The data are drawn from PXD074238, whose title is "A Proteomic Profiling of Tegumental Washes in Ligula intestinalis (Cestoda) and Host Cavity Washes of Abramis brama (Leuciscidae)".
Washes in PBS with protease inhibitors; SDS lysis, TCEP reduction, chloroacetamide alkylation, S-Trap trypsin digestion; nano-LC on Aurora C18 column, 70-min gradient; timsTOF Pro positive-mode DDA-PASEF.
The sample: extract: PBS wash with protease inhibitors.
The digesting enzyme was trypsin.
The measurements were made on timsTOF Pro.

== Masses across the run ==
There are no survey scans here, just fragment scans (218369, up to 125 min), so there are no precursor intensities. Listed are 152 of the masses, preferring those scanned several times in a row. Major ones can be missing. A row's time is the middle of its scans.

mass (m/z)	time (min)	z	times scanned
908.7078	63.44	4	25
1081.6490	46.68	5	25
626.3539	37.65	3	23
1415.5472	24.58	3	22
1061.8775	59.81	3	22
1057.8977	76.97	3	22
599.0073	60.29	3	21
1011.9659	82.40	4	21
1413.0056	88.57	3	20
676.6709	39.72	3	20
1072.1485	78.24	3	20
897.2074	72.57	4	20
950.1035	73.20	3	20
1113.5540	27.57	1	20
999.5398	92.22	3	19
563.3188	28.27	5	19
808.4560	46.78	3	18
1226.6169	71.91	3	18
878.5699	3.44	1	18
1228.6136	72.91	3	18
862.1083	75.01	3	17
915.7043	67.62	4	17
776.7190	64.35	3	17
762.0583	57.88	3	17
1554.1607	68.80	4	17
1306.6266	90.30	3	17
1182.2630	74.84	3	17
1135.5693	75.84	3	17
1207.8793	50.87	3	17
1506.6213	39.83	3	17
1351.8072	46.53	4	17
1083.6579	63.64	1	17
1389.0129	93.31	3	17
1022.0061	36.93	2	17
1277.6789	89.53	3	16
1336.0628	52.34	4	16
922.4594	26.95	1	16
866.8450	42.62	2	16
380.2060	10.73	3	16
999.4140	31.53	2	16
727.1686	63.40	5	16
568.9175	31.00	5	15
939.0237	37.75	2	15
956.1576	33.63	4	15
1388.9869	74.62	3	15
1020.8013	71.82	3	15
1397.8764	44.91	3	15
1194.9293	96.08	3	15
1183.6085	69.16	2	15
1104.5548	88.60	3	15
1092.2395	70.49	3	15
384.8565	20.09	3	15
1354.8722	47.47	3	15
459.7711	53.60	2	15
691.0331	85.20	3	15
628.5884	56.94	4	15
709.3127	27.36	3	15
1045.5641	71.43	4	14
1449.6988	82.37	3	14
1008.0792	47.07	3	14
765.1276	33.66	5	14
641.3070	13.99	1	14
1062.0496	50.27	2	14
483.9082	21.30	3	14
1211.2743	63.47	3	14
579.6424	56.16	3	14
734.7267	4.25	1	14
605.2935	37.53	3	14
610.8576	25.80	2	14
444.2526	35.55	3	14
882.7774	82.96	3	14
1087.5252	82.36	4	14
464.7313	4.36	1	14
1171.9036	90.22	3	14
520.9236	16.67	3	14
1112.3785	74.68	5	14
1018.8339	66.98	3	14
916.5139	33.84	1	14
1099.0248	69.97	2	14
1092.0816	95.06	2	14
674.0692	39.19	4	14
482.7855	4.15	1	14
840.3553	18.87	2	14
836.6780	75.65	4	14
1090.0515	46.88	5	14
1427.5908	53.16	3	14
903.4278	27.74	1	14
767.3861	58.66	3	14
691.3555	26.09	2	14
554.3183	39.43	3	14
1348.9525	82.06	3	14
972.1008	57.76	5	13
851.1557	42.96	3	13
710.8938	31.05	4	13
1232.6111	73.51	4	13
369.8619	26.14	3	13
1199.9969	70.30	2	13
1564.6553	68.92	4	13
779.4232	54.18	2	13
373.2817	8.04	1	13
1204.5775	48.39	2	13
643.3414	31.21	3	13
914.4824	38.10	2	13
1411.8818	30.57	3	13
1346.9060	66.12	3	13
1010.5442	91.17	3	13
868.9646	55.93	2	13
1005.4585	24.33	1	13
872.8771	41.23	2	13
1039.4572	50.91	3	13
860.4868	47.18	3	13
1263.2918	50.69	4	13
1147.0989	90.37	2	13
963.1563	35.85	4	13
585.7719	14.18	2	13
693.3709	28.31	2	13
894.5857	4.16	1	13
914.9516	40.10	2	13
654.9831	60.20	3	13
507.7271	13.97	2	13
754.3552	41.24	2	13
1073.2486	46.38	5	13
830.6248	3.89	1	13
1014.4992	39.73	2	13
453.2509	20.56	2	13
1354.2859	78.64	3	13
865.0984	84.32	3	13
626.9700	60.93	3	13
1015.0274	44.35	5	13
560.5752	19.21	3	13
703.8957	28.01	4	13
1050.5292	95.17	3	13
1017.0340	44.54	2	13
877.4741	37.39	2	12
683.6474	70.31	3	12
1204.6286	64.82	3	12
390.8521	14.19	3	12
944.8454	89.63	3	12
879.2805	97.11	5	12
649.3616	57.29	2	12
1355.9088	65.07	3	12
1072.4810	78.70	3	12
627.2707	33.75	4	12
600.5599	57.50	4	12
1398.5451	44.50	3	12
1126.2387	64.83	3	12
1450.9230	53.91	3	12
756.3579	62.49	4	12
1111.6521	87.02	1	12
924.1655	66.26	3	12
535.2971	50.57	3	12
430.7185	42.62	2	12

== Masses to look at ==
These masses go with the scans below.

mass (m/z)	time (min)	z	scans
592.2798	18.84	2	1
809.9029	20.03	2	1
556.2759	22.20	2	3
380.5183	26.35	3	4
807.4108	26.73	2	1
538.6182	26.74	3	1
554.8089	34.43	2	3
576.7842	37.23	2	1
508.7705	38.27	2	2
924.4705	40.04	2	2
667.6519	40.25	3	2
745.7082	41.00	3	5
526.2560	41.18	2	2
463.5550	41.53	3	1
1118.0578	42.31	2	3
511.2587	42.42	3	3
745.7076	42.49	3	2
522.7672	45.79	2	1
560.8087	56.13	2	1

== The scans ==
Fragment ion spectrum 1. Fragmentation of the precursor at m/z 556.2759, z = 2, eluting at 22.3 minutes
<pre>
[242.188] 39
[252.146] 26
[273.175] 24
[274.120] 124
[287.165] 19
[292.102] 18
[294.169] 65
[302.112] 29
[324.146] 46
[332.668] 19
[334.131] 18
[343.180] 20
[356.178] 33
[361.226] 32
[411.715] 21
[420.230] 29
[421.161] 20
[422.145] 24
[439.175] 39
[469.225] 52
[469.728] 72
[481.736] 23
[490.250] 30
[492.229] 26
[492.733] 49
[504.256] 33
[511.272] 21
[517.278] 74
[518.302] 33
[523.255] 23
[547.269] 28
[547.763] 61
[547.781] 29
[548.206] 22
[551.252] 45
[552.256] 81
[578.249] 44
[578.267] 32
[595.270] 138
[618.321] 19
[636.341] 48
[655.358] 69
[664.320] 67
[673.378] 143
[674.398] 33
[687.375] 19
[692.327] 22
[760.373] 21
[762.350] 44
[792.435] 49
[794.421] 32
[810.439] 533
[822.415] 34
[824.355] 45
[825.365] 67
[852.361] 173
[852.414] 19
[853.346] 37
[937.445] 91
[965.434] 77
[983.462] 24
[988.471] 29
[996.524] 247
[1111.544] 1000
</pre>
Matched peaks: 420.23 -> y3 +C[Carbamidomethyl]LK | 517.28 -> y4 +P | 673.38 -> y5 +R | 810.44 -> y6 +H | 996.52 -> y7 +W | 302.11 -> b2 +DW | 439.18 -> b3 +H | 595.27 -> b4 +R | 692.33 -> b5 +P | 852.36 -> b6 +C[Carbamidomethyl] | 965.43 -> b7 +L | 242.19 -> y2-H2O | 490.25 -> y7-NH3^2+ | 421.16 -> b3-H2O | 578.25 -> b4-NH3 | 274.12 -> a2 | 824.36 -> a6 | 937.45 -> a7 | 547.27 -> precursor-H2O^2+ | 547.76 -> precursor-NH3^2+ | 1111.54 -> precursor | 294.17 -> int. HR | 324.15 -> int. WH | 551.25 -> int. HRPC[Carbamidomethyl]
ID: DWHRPC[Carbamidomethyl]LK (high)

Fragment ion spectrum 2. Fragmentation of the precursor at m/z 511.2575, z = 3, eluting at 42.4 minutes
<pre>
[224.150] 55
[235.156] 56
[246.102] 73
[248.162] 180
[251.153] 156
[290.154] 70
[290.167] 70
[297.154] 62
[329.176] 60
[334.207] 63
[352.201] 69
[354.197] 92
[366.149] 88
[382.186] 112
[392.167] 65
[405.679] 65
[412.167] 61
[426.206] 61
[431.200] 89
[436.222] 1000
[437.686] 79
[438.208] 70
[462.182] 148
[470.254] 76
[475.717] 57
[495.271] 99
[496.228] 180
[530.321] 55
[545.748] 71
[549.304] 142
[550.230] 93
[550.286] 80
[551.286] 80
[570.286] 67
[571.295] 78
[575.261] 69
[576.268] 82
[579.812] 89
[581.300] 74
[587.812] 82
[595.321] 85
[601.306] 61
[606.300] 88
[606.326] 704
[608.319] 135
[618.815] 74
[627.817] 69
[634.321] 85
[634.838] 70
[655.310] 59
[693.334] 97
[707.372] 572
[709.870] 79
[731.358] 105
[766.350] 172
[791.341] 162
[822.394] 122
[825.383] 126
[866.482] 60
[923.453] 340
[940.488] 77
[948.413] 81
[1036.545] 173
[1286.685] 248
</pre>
Matched peaks: 248.16 -> y2 +TK | 436.22 -> y4 +GM | 549.30 -> y5 +I | 606.33 -> y6 +G | 707.37 -> y7 +T | 354.20 -> y7^2+ | 822.39 -> y8 +D | 923.45 -> y9 +T | 1036.55 -> y10 +I | 1286.69 -> y12 +LH | 496.23 -> b4 | 825.38 -> b7 +ITD | 693.33 -> b13^2+ | 634.84 -> y12-H2O^2+ | 352.20 -> int. HIT | 495.27 -> int. MLHI
ID: NMLHITDTGIGMTK (high)

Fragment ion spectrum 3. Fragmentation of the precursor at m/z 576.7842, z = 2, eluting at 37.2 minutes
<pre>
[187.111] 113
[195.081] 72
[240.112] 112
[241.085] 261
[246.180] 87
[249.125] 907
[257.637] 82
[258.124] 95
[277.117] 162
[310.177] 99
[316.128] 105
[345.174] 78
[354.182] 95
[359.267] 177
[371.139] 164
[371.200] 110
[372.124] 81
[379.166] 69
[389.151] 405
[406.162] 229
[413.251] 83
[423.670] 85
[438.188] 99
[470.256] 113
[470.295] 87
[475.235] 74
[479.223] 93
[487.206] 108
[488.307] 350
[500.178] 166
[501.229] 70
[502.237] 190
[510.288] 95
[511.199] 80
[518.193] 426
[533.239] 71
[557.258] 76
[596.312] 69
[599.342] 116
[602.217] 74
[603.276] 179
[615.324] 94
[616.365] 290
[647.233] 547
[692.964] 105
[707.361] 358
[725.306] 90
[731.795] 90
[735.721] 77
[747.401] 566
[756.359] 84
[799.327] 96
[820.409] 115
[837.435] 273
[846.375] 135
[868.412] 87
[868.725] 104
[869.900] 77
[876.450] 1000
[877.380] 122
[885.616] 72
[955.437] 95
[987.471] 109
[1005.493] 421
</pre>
Matched peaks: 246.18 -> y2 +VK | 359.27 -> y3 +I | 488.31 -> y4 +E | 616.37 -> y5 +Q | 747.40 -> y6 +M | 876.45 -> y7 +E | 1005.49 -> y8 +E | 277.12 -> b2 +FE | 406.16 -> b3 +E | 470.30 -> y4-H2O | 599.34 -> y5-NH3 | 987.47 -> y8-H2O | 249.13 -> a2 | 371.14 -> int. EMQ-H2O | 389.15 -> int. EMQ | 518.19 -> int. EEMQ
ID: FEEMQEIVK (high)

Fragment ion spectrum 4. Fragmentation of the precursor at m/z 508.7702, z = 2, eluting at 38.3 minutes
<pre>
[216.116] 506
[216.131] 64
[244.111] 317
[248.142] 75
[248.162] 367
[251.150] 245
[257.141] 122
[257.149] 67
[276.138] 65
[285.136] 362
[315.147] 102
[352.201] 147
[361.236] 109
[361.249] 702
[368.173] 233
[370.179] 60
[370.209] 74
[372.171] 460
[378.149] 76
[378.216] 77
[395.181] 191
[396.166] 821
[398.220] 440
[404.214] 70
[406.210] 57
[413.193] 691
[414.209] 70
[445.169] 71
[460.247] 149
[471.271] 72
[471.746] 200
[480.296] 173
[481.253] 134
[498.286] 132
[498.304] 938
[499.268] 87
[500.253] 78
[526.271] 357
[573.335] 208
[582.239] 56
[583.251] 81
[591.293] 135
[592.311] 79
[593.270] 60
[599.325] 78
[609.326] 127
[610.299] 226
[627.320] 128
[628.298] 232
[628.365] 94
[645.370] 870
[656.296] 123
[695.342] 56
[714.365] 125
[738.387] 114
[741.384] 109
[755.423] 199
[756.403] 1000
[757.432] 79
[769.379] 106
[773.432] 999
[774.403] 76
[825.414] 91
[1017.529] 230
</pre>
Matched peaks: 248.16 -> y2 +TK | 361.25 -> y3 +L | 498.30 -> y4 +H | 645.37 -> y5 +F | 773.43 -> y6 +Q | 244.11 -> b2 +GW | 372.17 -> b3 +Q | 656.30 -> b5 +FH | 769.38 -> b6 +L | 480.30 -> y4-H2O | 755.42 -> y6-H2O | 756.40 -> y6-NH3 | 378.22 -> y6-H2O^2+ | 471.75 -> y7-NH3^2+ | 216.12 -> a2 | 628.30 -> a5 | 741.38 -> a6 | 500.25 -> precursor-NH3^2+ | 248.14 -> int. QF-CO | 251.15 -> int. HL | 257.14 -> int. FH-CO | 276.14 -> int. QF | 285.14 -> int. FH | 315.15 -> int. WQ | 352.20 -> int. HLT | 398.22 -> int. FHL | 413.19 -> int. QFH | 499.27 -> int. FHLT
ID: GWQFHLTK (high)

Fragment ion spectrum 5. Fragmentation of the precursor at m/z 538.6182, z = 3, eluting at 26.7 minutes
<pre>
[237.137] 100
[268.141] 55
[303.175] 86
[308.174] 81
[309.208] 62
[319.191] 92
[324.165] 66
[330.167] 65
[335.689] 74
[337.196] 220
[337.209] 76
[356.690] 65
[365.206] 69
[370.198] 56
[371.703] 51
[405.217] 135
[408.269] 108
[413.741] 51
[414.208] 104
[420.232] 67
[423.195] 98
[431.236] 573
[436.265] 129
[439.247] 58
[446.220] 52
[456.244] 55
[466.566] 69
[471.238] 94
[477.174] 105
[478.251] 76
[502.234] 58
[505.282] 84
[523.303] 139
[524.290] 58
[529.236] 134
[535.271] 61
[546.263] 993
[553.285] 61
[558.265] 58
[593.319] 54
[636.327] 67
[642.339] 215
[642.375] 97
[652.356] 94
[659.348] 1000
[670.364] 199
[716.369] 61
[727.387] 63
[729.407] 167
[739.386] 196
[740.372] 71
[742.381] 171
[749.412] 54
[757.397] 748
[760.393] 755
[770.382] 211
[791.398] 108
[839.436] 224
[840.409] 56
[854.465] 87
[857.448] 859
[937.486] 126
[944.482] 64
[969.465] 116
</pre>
Matched peaks: 303.18 -> y2 +QR | 431.24 -> y3 +Q | 546.26 -> y4 +D | 659.35 -> y5 +L | 760.39 -> y6 +T | 857.45 -> y7 +P | 944.48 -> y8 +S | 337.20 -> b3 +KAH | 436.27 -> b4 +V | 523.30 -> b5 +S | 670.36 -> b6 +F | 335.69 -> b6^2+ | 757.40 -> b7 +S | 854.47 -> b8 +P | 478.25 -> b9^2+ +T | 414.21 -> y3-NH3 | 529.24 -> y4-NH3 | 742.38 -> y6-H2O | 839.44 -> y7-H2O | 840.41 -> y7-NH3 | 319.19 -> b3-H2O | 505.28 -> b5-H2O | 652.36 -> b6-H2O | 739.39 -> b7-H2O | 740.37 -> b7-NH3 | 370.20 -> b7-H2O^2+ | 937.49 -> b9-H2O | 309.21 -> a3 | 408.27 -> a4 | 642.38 -> a6 | 729.41 -> a7 | 308.17 -> int. AHV | 324.17 -> int. HVS | 330.17 -> int. TLD | 471.24 -> int. HVSF
ID: KAHVSFSPTLDQQR (high)

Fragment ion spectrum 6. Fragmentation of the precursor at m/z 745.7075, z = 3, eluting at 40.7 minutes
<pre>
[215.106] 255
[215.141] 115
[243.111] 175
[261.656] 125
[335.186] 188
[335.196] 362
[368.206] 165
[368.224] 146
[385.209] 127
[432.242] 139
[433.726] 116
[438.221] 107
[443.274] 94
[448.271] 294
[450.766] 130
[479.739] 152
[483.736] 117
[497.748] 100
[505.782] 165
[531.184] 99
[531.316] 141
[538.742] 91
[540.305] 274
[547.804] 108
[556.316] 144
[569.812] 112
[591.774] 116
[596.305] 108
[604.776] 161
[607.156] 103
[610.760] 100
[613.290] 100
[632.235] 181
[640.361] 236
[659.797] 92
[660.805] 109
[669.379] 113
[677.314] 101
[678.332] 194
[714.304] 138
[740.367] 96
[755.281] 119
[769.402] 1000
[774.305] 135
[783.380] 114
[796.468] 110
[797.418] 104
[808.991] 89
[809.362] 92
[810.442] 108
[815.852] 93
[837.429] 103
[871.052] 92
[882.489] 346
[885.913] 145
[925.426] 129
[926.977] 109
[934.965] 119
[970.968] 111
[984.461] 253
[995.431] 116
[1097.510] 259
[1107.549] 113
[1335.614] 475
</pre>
Matched peaks: 335.20 -> y3 +TSK | 448.27 -> y4 +I | 1097.51 -> y10 | 613.29 -> y11^2+ +Q | 677.31 -> y12^2+ +Q | 215.11 -> b2 +DV | 640.36 -> b6 | 769.40 -> b7 +E | 385.21 -> b7^2+ | 882.49 -> b8 +I | 505.78 -> b9^2+ +Q | 569.81 -> b10^2+ +Q | 531.32 -> y5-H2O | 604.78 -> y11-NH3^2+ | 1335.61 -> y12-H2O | 885.91 -> b16-NH3^2+ | 215.14 -> int. TI | 243.11 -> int. QN | 540.31 -> int. PVTEI
ID: DVKPVTEIQQNGS[Formyl]DFTITSK (very low) or DVKPVTEIQQNGSDFT[Formyl]ITSK (very low)
Same sequence; the site is what is uncertain.

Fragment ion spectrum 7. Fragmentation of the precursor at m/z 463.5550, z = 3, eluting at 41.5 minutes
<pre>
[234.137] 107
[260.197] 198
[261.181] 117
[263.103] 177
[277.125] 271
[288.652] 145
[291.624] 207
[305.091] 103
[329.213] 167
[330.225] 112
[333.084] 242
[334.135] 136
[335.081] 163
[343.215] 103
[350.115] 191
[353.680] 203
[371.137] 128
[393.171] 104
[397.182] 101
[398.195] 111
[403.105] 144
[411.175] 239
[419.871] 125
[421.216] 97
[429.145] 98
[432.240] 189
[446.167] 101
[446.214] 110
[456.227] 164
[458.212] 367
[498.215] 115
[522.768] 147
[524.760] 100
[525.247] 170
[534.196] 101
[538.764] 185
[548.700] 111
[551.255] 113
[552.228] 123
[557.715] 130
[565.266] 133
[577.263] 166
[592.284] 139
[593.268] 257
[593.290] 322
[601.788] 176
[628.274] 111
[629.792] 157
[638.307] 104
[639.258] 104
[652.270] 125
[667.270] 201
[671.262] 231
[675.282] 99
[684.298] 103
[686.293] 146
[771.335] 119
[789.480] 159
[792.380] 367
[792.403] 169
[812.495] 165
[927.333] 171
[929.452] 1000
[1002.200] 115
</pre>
Matched peaks: 260.20 -> y2 +LK | 432.24 -> y4 +GD | 592.28 -> y5 +C[Carbamidomethyl] | 792.40 -> y7 +SI | 929.45 -> y8 +H | 601.79 -> y10^2+ +C[Carbamidomethyl]L | 684.30 -> b5 | 456.23 -> y8-H2O^2+ | 593.27 -> y10-NH3^2+ | 498.22 -> int. C[Carbamidomethyl]LHS
ID: WC[Carbamidomethyl]LHSIC[Carbamidomethyl]GDLK (high)

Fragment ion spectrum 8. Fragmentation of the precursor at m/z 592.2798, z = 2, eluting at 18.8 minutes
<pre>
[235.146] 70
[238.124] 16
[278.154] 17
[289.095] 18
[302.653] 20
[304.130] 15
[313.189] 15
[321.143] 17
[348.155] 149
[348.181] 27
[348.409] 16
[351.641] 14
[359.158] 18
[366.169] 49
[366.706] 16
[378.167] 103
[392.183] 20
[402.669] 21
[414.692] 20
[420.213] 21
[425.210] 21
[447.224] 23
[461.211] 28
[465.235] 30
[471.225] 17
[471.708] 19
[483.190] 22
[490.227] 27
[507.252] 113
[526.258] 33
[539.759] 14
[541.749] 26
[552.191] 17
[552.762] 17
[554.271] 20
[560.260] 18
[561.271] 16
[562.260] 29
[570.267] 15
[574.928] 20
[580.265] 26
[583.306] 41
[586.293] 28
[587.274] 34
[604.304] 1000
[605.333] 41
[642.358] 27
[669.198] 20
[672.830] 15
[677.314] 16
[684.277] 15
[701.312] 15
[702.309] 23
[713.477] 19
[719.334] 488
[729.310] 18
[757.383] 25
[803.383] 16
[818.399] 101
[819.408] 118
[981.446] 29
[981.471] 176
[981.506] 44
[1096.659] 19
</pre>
Matched peaks: 420.21 -> y4 | 507.25 -> y5 +S | 604.30 -> y6 +P | 302.65 -> y6^2+ | 719.33 -> y7 +D | 818.40 -> y8 +V | 981.47 -> y9 +Y | 541.75 -> y10^2+ +T | 366.17 -> b3 +TTY | 465.24 -> b4 +V | 580.27 -> b5 +D | 677.31 -> b6 +P | 490.23 -> y5-NH3 | 586.29 -> y6-H2O | 587.27 -> y6-NH3 | 701.31 -> y7-H2O | 702.31 -> y7-NH3 | 348.16 -> b3-H2O | 447.22 -> b4-H2O | 562.26 -> b5-H2O | 378.17 -> int. YVD
ID: TTYVDPSGSTR (high)

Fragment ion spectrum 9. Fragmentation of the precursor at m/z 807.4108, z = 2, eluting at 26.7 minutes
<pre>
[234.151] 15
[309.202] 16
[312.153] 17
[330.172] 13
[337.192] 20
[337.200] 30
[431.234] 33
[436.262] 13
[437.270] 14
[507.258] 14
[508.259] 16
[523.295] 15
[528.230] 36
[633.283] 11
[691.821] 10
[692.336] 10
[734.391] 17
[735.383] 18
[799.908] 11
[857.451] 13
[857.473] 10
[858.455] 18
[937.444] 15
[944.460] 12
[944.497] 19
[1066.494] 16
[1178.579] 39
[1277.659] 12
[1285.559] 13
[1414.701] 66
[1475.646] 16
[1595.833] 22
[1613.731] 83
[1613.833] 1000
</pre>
The same neutral mass as scan 5, in a different charge state and at about the same time. Recurring here: scan 5's b3, b4, b5, y3, y7 and y8.
Matched peaks: 431.23 -> y3 +QQR | 857.45 -> y7 | 944.50 -> y8 +S | 1178.58 -> y10 +SF | 1277.66 -> y11 +V | 1414.70 -> y12 +H | 337.20 -> b3 +KAH | 436.26 -> b4 +V | 523.30 -> b5 +S | 309.20 -> a3 | 1613.83 -> precursor
ID: KAHVSFSPTLDQQR (fairly high)

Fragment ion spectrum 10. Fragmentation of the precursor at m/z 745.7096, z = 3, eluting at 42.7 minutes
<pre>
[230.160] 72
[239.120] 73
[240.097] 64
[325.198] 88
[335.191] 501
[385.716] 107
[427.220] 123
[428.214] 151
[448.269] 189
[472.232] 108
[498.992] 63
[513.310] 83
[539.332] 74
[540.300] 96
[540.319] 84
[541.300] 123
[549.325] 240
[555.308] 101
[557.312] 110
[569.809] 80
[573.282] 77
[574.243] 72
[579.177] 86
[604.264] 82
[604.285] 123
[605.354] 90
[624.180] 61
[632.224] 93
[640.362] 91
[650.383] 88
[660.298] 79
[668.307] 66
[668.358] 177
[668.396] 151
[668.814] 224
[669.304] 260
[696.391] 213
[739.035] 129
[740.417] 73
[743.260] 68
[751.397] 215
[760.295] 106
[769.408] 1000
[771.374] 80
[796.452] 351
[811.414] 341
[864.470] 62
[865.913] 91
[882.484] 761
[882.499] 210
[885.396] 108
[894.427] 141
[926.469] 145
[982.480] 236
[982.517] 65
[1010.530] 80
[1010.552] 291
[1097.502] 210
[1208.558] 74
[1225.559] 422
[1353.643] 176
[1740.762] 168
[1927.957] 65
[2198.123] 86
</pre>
Matched peaks: 335.19 -> y3 +TSK | 448.27 -> y4 +I | 549.33 -> y5 +T | 696.39 -> y6 +F | 811.41 -> y7 +D | 1097.50 -> y10 +NGS[Formyl] | 1225.56 -> y11 +Q | 1353.64 -> y12 +Q | 640.36 -> b6 | 769.41 -> b7 +E | 882.50 -> b8 +I | 1010.55 -> b9 +Q | 569.81 -> b10^2+ +Q | 894.43 -> b16^2+ | 1208.56 -> y11-NH3 | 604.29 -> y11-H2O^2+ | 668.31 -> y12-H2O^2+ | 668.81 -> y12-NH3^2+ | 751.40 -> b7-H2O | 864.47 -> b8-H2O | 427.22 -> int. PVTE | 540.30 -> int. PVTEI | 668.36 -> int. PVTEIQ
ID: DVKPVTEIQQNGS[Formyl]DFTITSK (fairly high)

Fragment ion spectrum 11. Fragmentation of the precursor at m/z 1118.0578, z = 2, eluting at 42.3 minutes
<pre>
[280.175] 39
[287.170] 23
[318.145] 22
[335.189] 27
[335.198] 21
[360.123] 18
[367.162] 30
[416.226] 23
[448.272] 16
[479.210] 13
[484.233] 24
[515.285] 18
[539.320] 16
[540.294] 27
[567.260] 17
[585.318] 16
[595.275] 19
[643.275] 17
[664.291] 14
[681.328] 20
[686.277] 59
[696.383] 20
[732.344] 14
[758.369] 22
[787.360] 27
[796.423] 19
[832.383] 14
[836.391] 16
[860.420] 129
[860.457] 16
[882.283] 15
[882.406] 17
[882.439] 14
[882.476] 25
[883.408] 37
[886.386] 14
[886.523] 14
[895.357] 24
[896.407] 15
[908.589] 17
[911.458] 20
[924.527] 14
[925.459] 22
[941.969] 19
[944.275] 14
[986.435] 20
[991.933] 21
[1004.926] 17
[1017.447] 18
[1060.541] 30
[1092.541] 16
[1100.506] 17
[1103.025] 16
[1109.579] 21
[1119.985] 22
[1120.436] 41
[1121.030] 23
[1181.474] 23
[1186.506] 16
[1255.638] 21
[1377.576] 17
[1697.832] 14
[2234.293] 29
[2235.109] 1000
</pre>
Matched peaks: 335.19 -> y3 +TSK | 448.27 -> y4 +I | 696.38 -> y6 +FT | 1060.54 -> y19^2+ | 539.32 -> b5 | 882.48 -> b8 +TEI | 941.97 -> b17-H2O^2+
ID: DVKPVTEIQQNGS[Formyl]DFTITSK (very low)

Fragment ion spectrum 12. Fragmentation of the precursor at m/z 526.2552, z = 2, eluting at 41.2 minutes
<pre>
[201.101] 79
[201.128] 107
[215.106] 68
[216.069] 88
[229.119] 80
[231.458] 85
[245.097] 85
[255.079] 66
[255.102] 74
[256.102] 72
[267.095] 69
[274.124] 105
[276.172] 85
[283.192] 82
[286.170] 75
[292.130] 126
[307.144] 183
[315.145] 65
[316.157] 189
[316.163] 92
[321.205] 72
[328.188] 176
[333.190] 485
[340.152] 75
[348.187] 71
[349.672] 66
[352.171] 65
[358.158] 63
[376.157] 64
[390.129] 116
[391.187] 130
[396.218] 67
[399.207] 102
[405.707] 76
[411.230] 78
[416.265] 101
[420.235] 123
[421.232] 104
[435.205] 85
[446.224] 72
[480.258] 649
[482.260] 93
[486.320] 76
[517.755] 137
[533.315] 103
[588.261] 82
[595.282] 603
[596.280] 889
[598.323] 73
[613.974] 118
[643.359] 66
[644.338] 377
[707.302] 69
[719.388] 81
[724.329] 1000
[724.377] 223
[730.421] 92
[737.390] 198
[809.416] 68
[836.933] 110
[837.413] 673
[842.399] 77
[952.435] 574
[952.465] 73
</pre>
Matched peaks: 333.19 -> y3 +TGR | 480.26 -> y4 +F | 595.28 -> y5 +D | 724.33 -> y6 +E | 837.41 -> y7 +L | 952.44 -> y8 +D | 215.11 -> b2 +VD | 328.19 -> b3 +L | 316.16 -> y3-NH3 | 707.30 -> y6-NH3 | 229.12 -> int. DL
ID: VDLEDFTGR (high)

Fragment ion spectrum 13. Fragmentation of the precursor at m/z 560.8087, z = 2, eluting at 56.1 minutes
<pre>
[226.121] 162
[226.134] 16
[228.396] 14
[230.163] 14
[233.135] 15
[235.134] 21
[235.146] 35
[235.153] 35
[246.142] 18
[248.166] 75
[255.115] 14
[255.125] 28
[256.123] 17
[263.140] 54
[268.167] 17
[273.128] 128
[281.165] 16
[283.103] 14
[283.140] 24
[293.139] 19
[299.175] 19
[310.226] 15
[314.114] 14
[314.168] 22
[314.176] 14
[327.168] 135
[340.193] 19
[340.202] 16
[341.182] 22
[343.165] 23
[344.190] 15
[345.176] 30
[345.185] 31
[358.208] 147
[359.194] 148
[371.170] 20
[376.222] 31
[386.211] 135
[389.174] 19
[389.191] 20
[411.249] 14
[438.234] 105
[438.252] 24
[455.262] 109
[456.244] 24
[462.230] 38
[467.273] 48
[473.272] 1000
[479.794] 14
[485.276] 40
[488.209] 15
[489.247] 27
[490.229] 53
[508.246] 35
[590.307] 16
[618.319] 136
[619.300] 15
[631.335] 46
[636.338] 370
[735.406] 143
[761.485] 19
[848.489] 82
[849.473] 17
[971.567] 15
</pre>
Matched peaks: 376.22 -> y3 +QTK | 473.27 -> y4 +P | 636.34 -> y5 +Y | 735.41 -> y6 +V | 848.49 -> y7 +I | 273.13 -> b2 +[Formyl]-ML | 386.21 -> b3 +I | 485.28 -> b4 +V | 358.21 -> y3-H2O | 359.19 -> y3-NH3 | 455.26 -> y4-H2O | 456.24 -> y4-NH3 | 618.32 -> y5-H2O | 255.12 -> b2-H2O | 467.27 -> b4-H2O | 226.12 -> int. PQ | 235.15 -> int. VY-CO | 263.14 -> int. VY | 327.17 -> int. PQT | 490.23 -> int. YPQT
ID: [Formyl]-MLIVYPQTK (fairly high)

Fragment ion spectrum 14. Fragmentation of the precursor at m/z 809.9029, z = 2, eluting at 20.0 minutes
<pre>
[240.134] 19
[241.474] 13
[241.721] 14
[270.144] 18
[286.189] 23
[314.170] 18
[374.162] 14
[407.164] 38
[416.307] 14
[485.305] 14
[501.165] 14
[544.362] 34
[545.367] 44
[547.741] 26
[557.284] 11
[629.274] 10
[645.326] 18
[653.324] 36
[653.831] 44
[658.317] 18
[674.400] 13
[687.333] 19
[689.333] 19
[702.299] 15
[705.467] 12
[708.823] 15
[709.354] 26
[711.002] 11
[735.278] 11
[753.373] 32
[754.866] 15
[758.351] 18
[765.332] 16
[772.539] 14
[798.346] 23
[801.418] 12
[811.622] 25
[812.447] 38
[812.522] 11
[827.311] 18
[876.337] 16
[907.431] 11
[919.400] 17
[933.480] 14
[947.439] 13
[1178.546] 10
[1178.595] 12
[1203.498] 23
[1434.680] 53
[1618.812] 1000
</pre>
Matched peaks: 544.36 -> y4 | 933.48 -> y7 +EME | 653.32 -> y10^2+ +KDE | 1434.68 -> y11 +E | 753.37 -> y12^2+ +A | 314.17 -> b3 +LAE | 557.28 -> b5 +KD | 1203.50 -> b10 | 286.19 -> y2-NH3 | 798.35 -> b7-NH3 | 1618.81 -> precursor | 653.83 -> y10^2+ isotope
ID: LAEKDEEMEQIKR (low) or IAEKDEEMEQIKR (low)
These differ only by I and L, which have the same mass.

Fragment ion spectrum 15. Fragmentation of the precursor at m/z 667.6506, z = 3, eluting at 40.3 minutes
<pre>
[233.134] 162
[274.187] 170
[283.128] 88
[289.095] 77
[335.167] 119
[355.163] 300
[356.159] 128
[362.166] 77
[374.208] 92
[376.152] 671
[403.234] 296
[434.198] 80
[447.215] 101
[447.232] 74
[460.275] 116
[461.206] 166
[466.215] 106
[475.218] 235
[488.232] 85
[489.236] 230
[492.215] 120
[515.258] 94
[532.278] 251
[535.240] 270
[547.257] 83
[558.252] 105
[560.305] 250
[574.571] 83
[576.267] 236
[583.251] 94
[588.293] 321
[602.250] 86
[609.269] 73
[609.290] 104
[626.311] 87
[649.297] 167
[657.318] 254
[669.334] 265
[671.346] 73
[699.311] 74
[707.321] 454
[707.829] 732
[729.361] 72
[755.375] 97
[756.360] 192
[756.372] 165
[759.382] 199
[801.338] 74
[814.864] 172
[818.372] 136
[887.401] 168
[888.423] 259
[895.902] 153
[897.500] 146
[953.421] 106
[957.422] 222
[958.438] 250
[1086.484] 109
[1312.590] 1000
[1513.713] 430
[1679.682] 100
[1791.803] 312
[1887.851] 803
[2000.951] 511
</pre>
Matched peaks: 274.19 -> y2 +VR | 403.23 -> y3 +E | 532.28 -> y4 +E | 669.33 -> y5 +H | 335.17 -> y5^2+ | 756.36 -> y6 +S | 887.40 -> y7 +M | 958.44 -> y8 +A | 1086.48 -> y9 +Q | 1312.59 -> y11 +PE | 707.32 -> y12^2+ +T | 895.90 -> y15^2+ +YDV | 1887.85 -> y16 +P | 374.21 -> b3 +LPY | 489.24 -> b4 +D | 588.29 -> b5 +V | 535.24 -> y9-NH3^2+ | 671.35 -> b6-H2O | 560.31 -> a5 | 355.16 -> int. PEQ | 376.15 -> int. PYD | 475.22 -> int. PYDV | 576.27 -> int. PYDVT
ID: LPYDVTPEQAMSHEEVR (high)

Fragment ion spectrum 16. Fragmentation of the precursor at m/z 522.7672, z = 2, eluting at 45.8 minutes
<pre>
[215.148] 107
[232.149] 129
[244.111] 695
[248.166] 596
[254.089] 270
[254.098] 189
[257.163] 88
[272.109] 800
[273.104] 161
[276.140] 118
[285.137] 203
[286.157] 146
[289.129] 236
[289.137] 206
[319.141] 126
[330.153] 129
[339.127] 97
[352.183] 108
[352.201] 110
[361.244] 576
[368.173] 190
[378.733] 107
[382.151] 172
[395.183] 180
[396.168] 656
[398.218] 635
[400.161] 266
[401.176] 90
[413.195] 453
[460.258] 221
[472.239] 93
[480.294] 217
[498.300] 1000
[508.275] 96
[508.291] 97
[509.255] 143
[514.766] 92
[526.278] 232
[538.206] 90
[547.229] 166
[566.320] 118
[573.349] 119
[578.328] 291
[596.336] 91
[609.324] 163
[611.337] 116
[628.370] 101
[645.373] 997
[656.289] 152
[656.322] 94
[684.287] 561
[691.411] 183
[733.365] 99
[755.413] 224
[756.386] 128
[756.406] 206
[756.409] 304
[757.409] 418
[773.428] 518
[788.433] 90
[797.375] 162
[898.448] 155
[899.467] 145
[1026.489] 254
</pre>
Relative to scan 4, the neutral mass is about 27.99 Da heavier. Shared peaks include scan 4's y3, y4, y5 and y6. Moved by the same mass: that scan's b3 to 400.16, b5 to 684.29, b6 to 797.38.
Matched peaks: 361.24 -> y3 +LTK | 498.30 -> y4 +H | 645.37 -> y5 +F | 773.43 -> y6 +Q | 400.16 -> b3 +[Formyl]-GWQ | 547.23 -> b4 +F | 684.29 -> b5 +H | 797.38 -> b6 +L | 480.29 -> y4-H2O | 755.41 -> y6-H2O | 756.41 -> y6-NH3 | 254.09 -> b2-H2O | 382.15 -> b3-H2O | 244.11 -> a2 | 656.29 -> a5 | 398.22 -> int. FHL | 413.20 -> int. QFH | 526.28 -> int. QFHL
ID: [Formyl]-GWQFHLTK (fairly high)

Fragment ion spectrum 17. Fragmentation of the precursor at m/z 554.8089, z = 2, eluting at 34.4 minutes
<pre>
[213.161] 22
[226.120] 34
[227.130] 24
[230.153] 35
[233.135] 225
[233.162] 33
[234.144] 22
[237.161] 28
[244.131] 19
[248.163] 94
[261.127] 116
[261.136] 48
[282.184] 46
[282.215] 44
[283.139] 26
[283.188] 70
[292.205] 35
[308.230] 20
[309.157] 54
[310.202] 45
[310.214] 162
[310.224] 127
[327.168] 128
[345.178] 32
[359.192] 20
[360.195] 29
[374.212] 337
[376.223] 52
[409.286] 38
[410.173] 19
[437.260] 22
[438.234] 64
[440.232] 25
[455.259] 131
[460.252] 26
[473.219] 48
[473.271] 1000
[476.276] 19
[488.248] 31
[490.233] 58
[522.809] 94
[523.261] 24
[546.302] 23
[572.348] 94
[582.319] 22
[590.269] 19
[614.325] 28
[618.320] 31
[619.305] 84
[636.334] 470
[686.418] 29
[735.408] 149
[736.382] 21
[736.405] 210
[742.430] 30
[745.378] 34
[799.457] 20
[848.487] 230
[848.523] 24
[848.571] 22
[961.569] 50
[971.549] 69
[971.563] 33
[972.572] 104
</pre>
Against scan 13, the neutral mass is about 12.00 Da lighter. Shared peaks include that scan's y3, y6 and y7. Shifted by that mass: scan 13's b2 to 261.13, b3 to 374.21, b4 to 473.27.
Matched peaks: 248.16 -> y2 +TK | 376.22 -> y3 +Q | 735.41 -> y6 +VYP | 848.49 -> y7 +I | 961.57 -> y8 +L | 261.13 -> b2 +M[Oxidation]L | 374.21 -> b3 +I | 473.27 -> b4 +V | 636.33 -> b5 +Y | 230.15 -> y2-H2O | 359.19 -> y3-NH3 | 455.26 -> y4-H2O | 619.31 -> y5-NH3 | 310.21 -> b3-CH4SO | 572.35 -> b5-CH4SO | 618.32 -> b5-H2O | 233.14 -> a2 | 522.81 -> precursor-CH4SO^2+ | 546.30 -> precursor-NH3^2+ | 213.16 -> int. IV | 226.12 -> int. PQ | 309.16 -> int. PQT-H2O | 327.17 -> int. PQT | 360.20 -> int. VYP | 488.25 -> int. VYPQ | 490.23 -> int. YPQT
ID: M[Oxidation]LIVYPQTK (high)

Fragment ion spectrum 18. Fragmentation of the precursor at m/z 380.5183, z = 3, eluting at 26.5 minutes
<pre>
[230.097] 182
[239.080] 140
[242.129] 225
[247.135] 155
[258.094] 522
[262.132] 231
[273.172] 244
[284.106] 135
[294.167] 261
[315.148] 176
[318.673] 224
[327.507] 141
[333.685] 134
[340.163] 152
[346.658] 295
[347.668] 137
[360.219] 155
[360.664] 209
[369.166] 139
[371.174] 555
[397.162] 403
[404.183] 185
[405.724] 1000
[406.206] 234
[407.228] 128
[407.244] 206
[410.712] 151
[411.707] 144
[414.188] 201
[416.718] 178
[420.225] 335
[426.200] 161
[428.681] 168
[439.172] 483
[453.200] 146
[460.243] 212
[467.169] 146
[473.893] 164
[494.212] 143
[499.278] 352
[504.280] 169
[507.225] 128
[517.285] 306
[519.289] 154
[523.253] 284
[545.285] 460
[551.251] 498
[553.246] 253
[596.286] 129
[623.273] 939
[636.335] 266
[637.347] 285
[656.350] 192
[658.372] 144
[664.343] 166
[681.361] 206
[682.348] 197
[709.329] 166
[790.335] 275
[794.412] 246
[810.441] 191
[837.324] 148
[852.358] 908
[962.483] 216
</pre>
Relative to scan 1, the neutral mass is about 28.00 Da heavier. The peaks in common include that scan's y3, y4 and y6. Moved by the same mass: scan 1's b3 to 467.17, b4 to 623.27.
Matched peaks: 420.23 -> y3 +C[Carbamidomethyl]LK | 517.29 -> y4 +P | 810.44 -> y6 +HR | 405.72 -> y6^2+ | 467.17 -> b3 +[Formyl]-DWH | 623.27 -> b4 +R | 360.66 -> b5^2+ +P | 656.35 -> y5-NH3 | 439.17 -> a3 | 371.17 -> int. PC[Carbamidomethyl]L | 551.25 -> int. HRPC[Carbamidomethyl]
ID: [Formyl]-DWHRPC[Carbamidomethyl]LK (medium)

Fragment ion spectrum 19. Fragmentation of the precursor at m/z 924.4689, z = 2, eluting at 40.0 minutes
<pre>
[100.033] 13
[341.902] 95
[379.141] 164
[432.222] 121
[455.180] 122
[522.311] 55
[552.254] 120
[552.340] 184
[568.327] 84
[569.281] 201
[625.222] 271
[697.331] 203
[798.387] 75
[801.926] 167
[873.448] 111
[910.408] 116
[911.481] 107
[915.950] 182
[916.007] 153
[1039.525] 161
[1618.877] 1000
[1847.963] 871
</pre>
Matched peaks: 432.22 -> y3 +QER | 569.28 -> y4 +H | 697.33 -> y5 +Q | 798.39 -> y6 +T | 911.48 -> y7 +I | 1039.53 -> y8 +Q | 1618.88 -> y13 | 455.18 -> b4 | 552.25 -> y4-NH3 | 915.95 -> precursor-NH3^2+
ID: DNPQLLQQITQHQER (high)

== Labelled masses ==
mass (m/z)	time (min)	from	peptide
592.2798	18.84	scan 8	TTYVDPSGSTR
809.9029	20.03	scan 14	LAEKDEEMEQIKR (I or L uncertain)
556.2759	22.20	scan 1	DWHRPC[Carbamidomethyl]LK
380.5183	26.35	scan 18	[Formyl]-DWHRPC[Carbamidomethyl]LK (uncertain)
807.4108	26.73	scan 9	KAHVSFSPTLDQQR
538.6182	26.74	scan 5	KAHVSFSPTLDQQR
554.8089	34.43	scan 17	M[Oxidation]LIVYPQTK
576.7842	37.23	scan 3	FEEMQEIVK
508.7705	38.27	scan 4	GWQFHLTK
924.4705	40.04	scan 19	DNPQLLQQITQHQER
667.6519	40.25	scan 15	LPYDVTPEQAMSHEEVR
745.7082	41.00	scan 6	DVKPVTEIQQNGS[Formyl]DFTITSK (only a guess)
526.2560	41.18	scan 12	VDLEDFTGR
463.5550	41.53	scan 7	WC[Carbamidomethyl]LHSIC[Carbamidomethyl]GDLK
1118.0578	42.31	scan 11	DVKPVTEIQQNGS[Formyl]DFTITSK (only a guess)
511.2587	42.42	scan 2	NMLHITDTGIGMTK
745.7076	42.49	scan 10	DVKPVTEIQQNGS[Formyl]DFTITSK
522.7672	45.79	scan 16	[Formyl]-GWQFHLTK
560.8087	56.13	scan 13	[Formyl]-MLIVYPQTK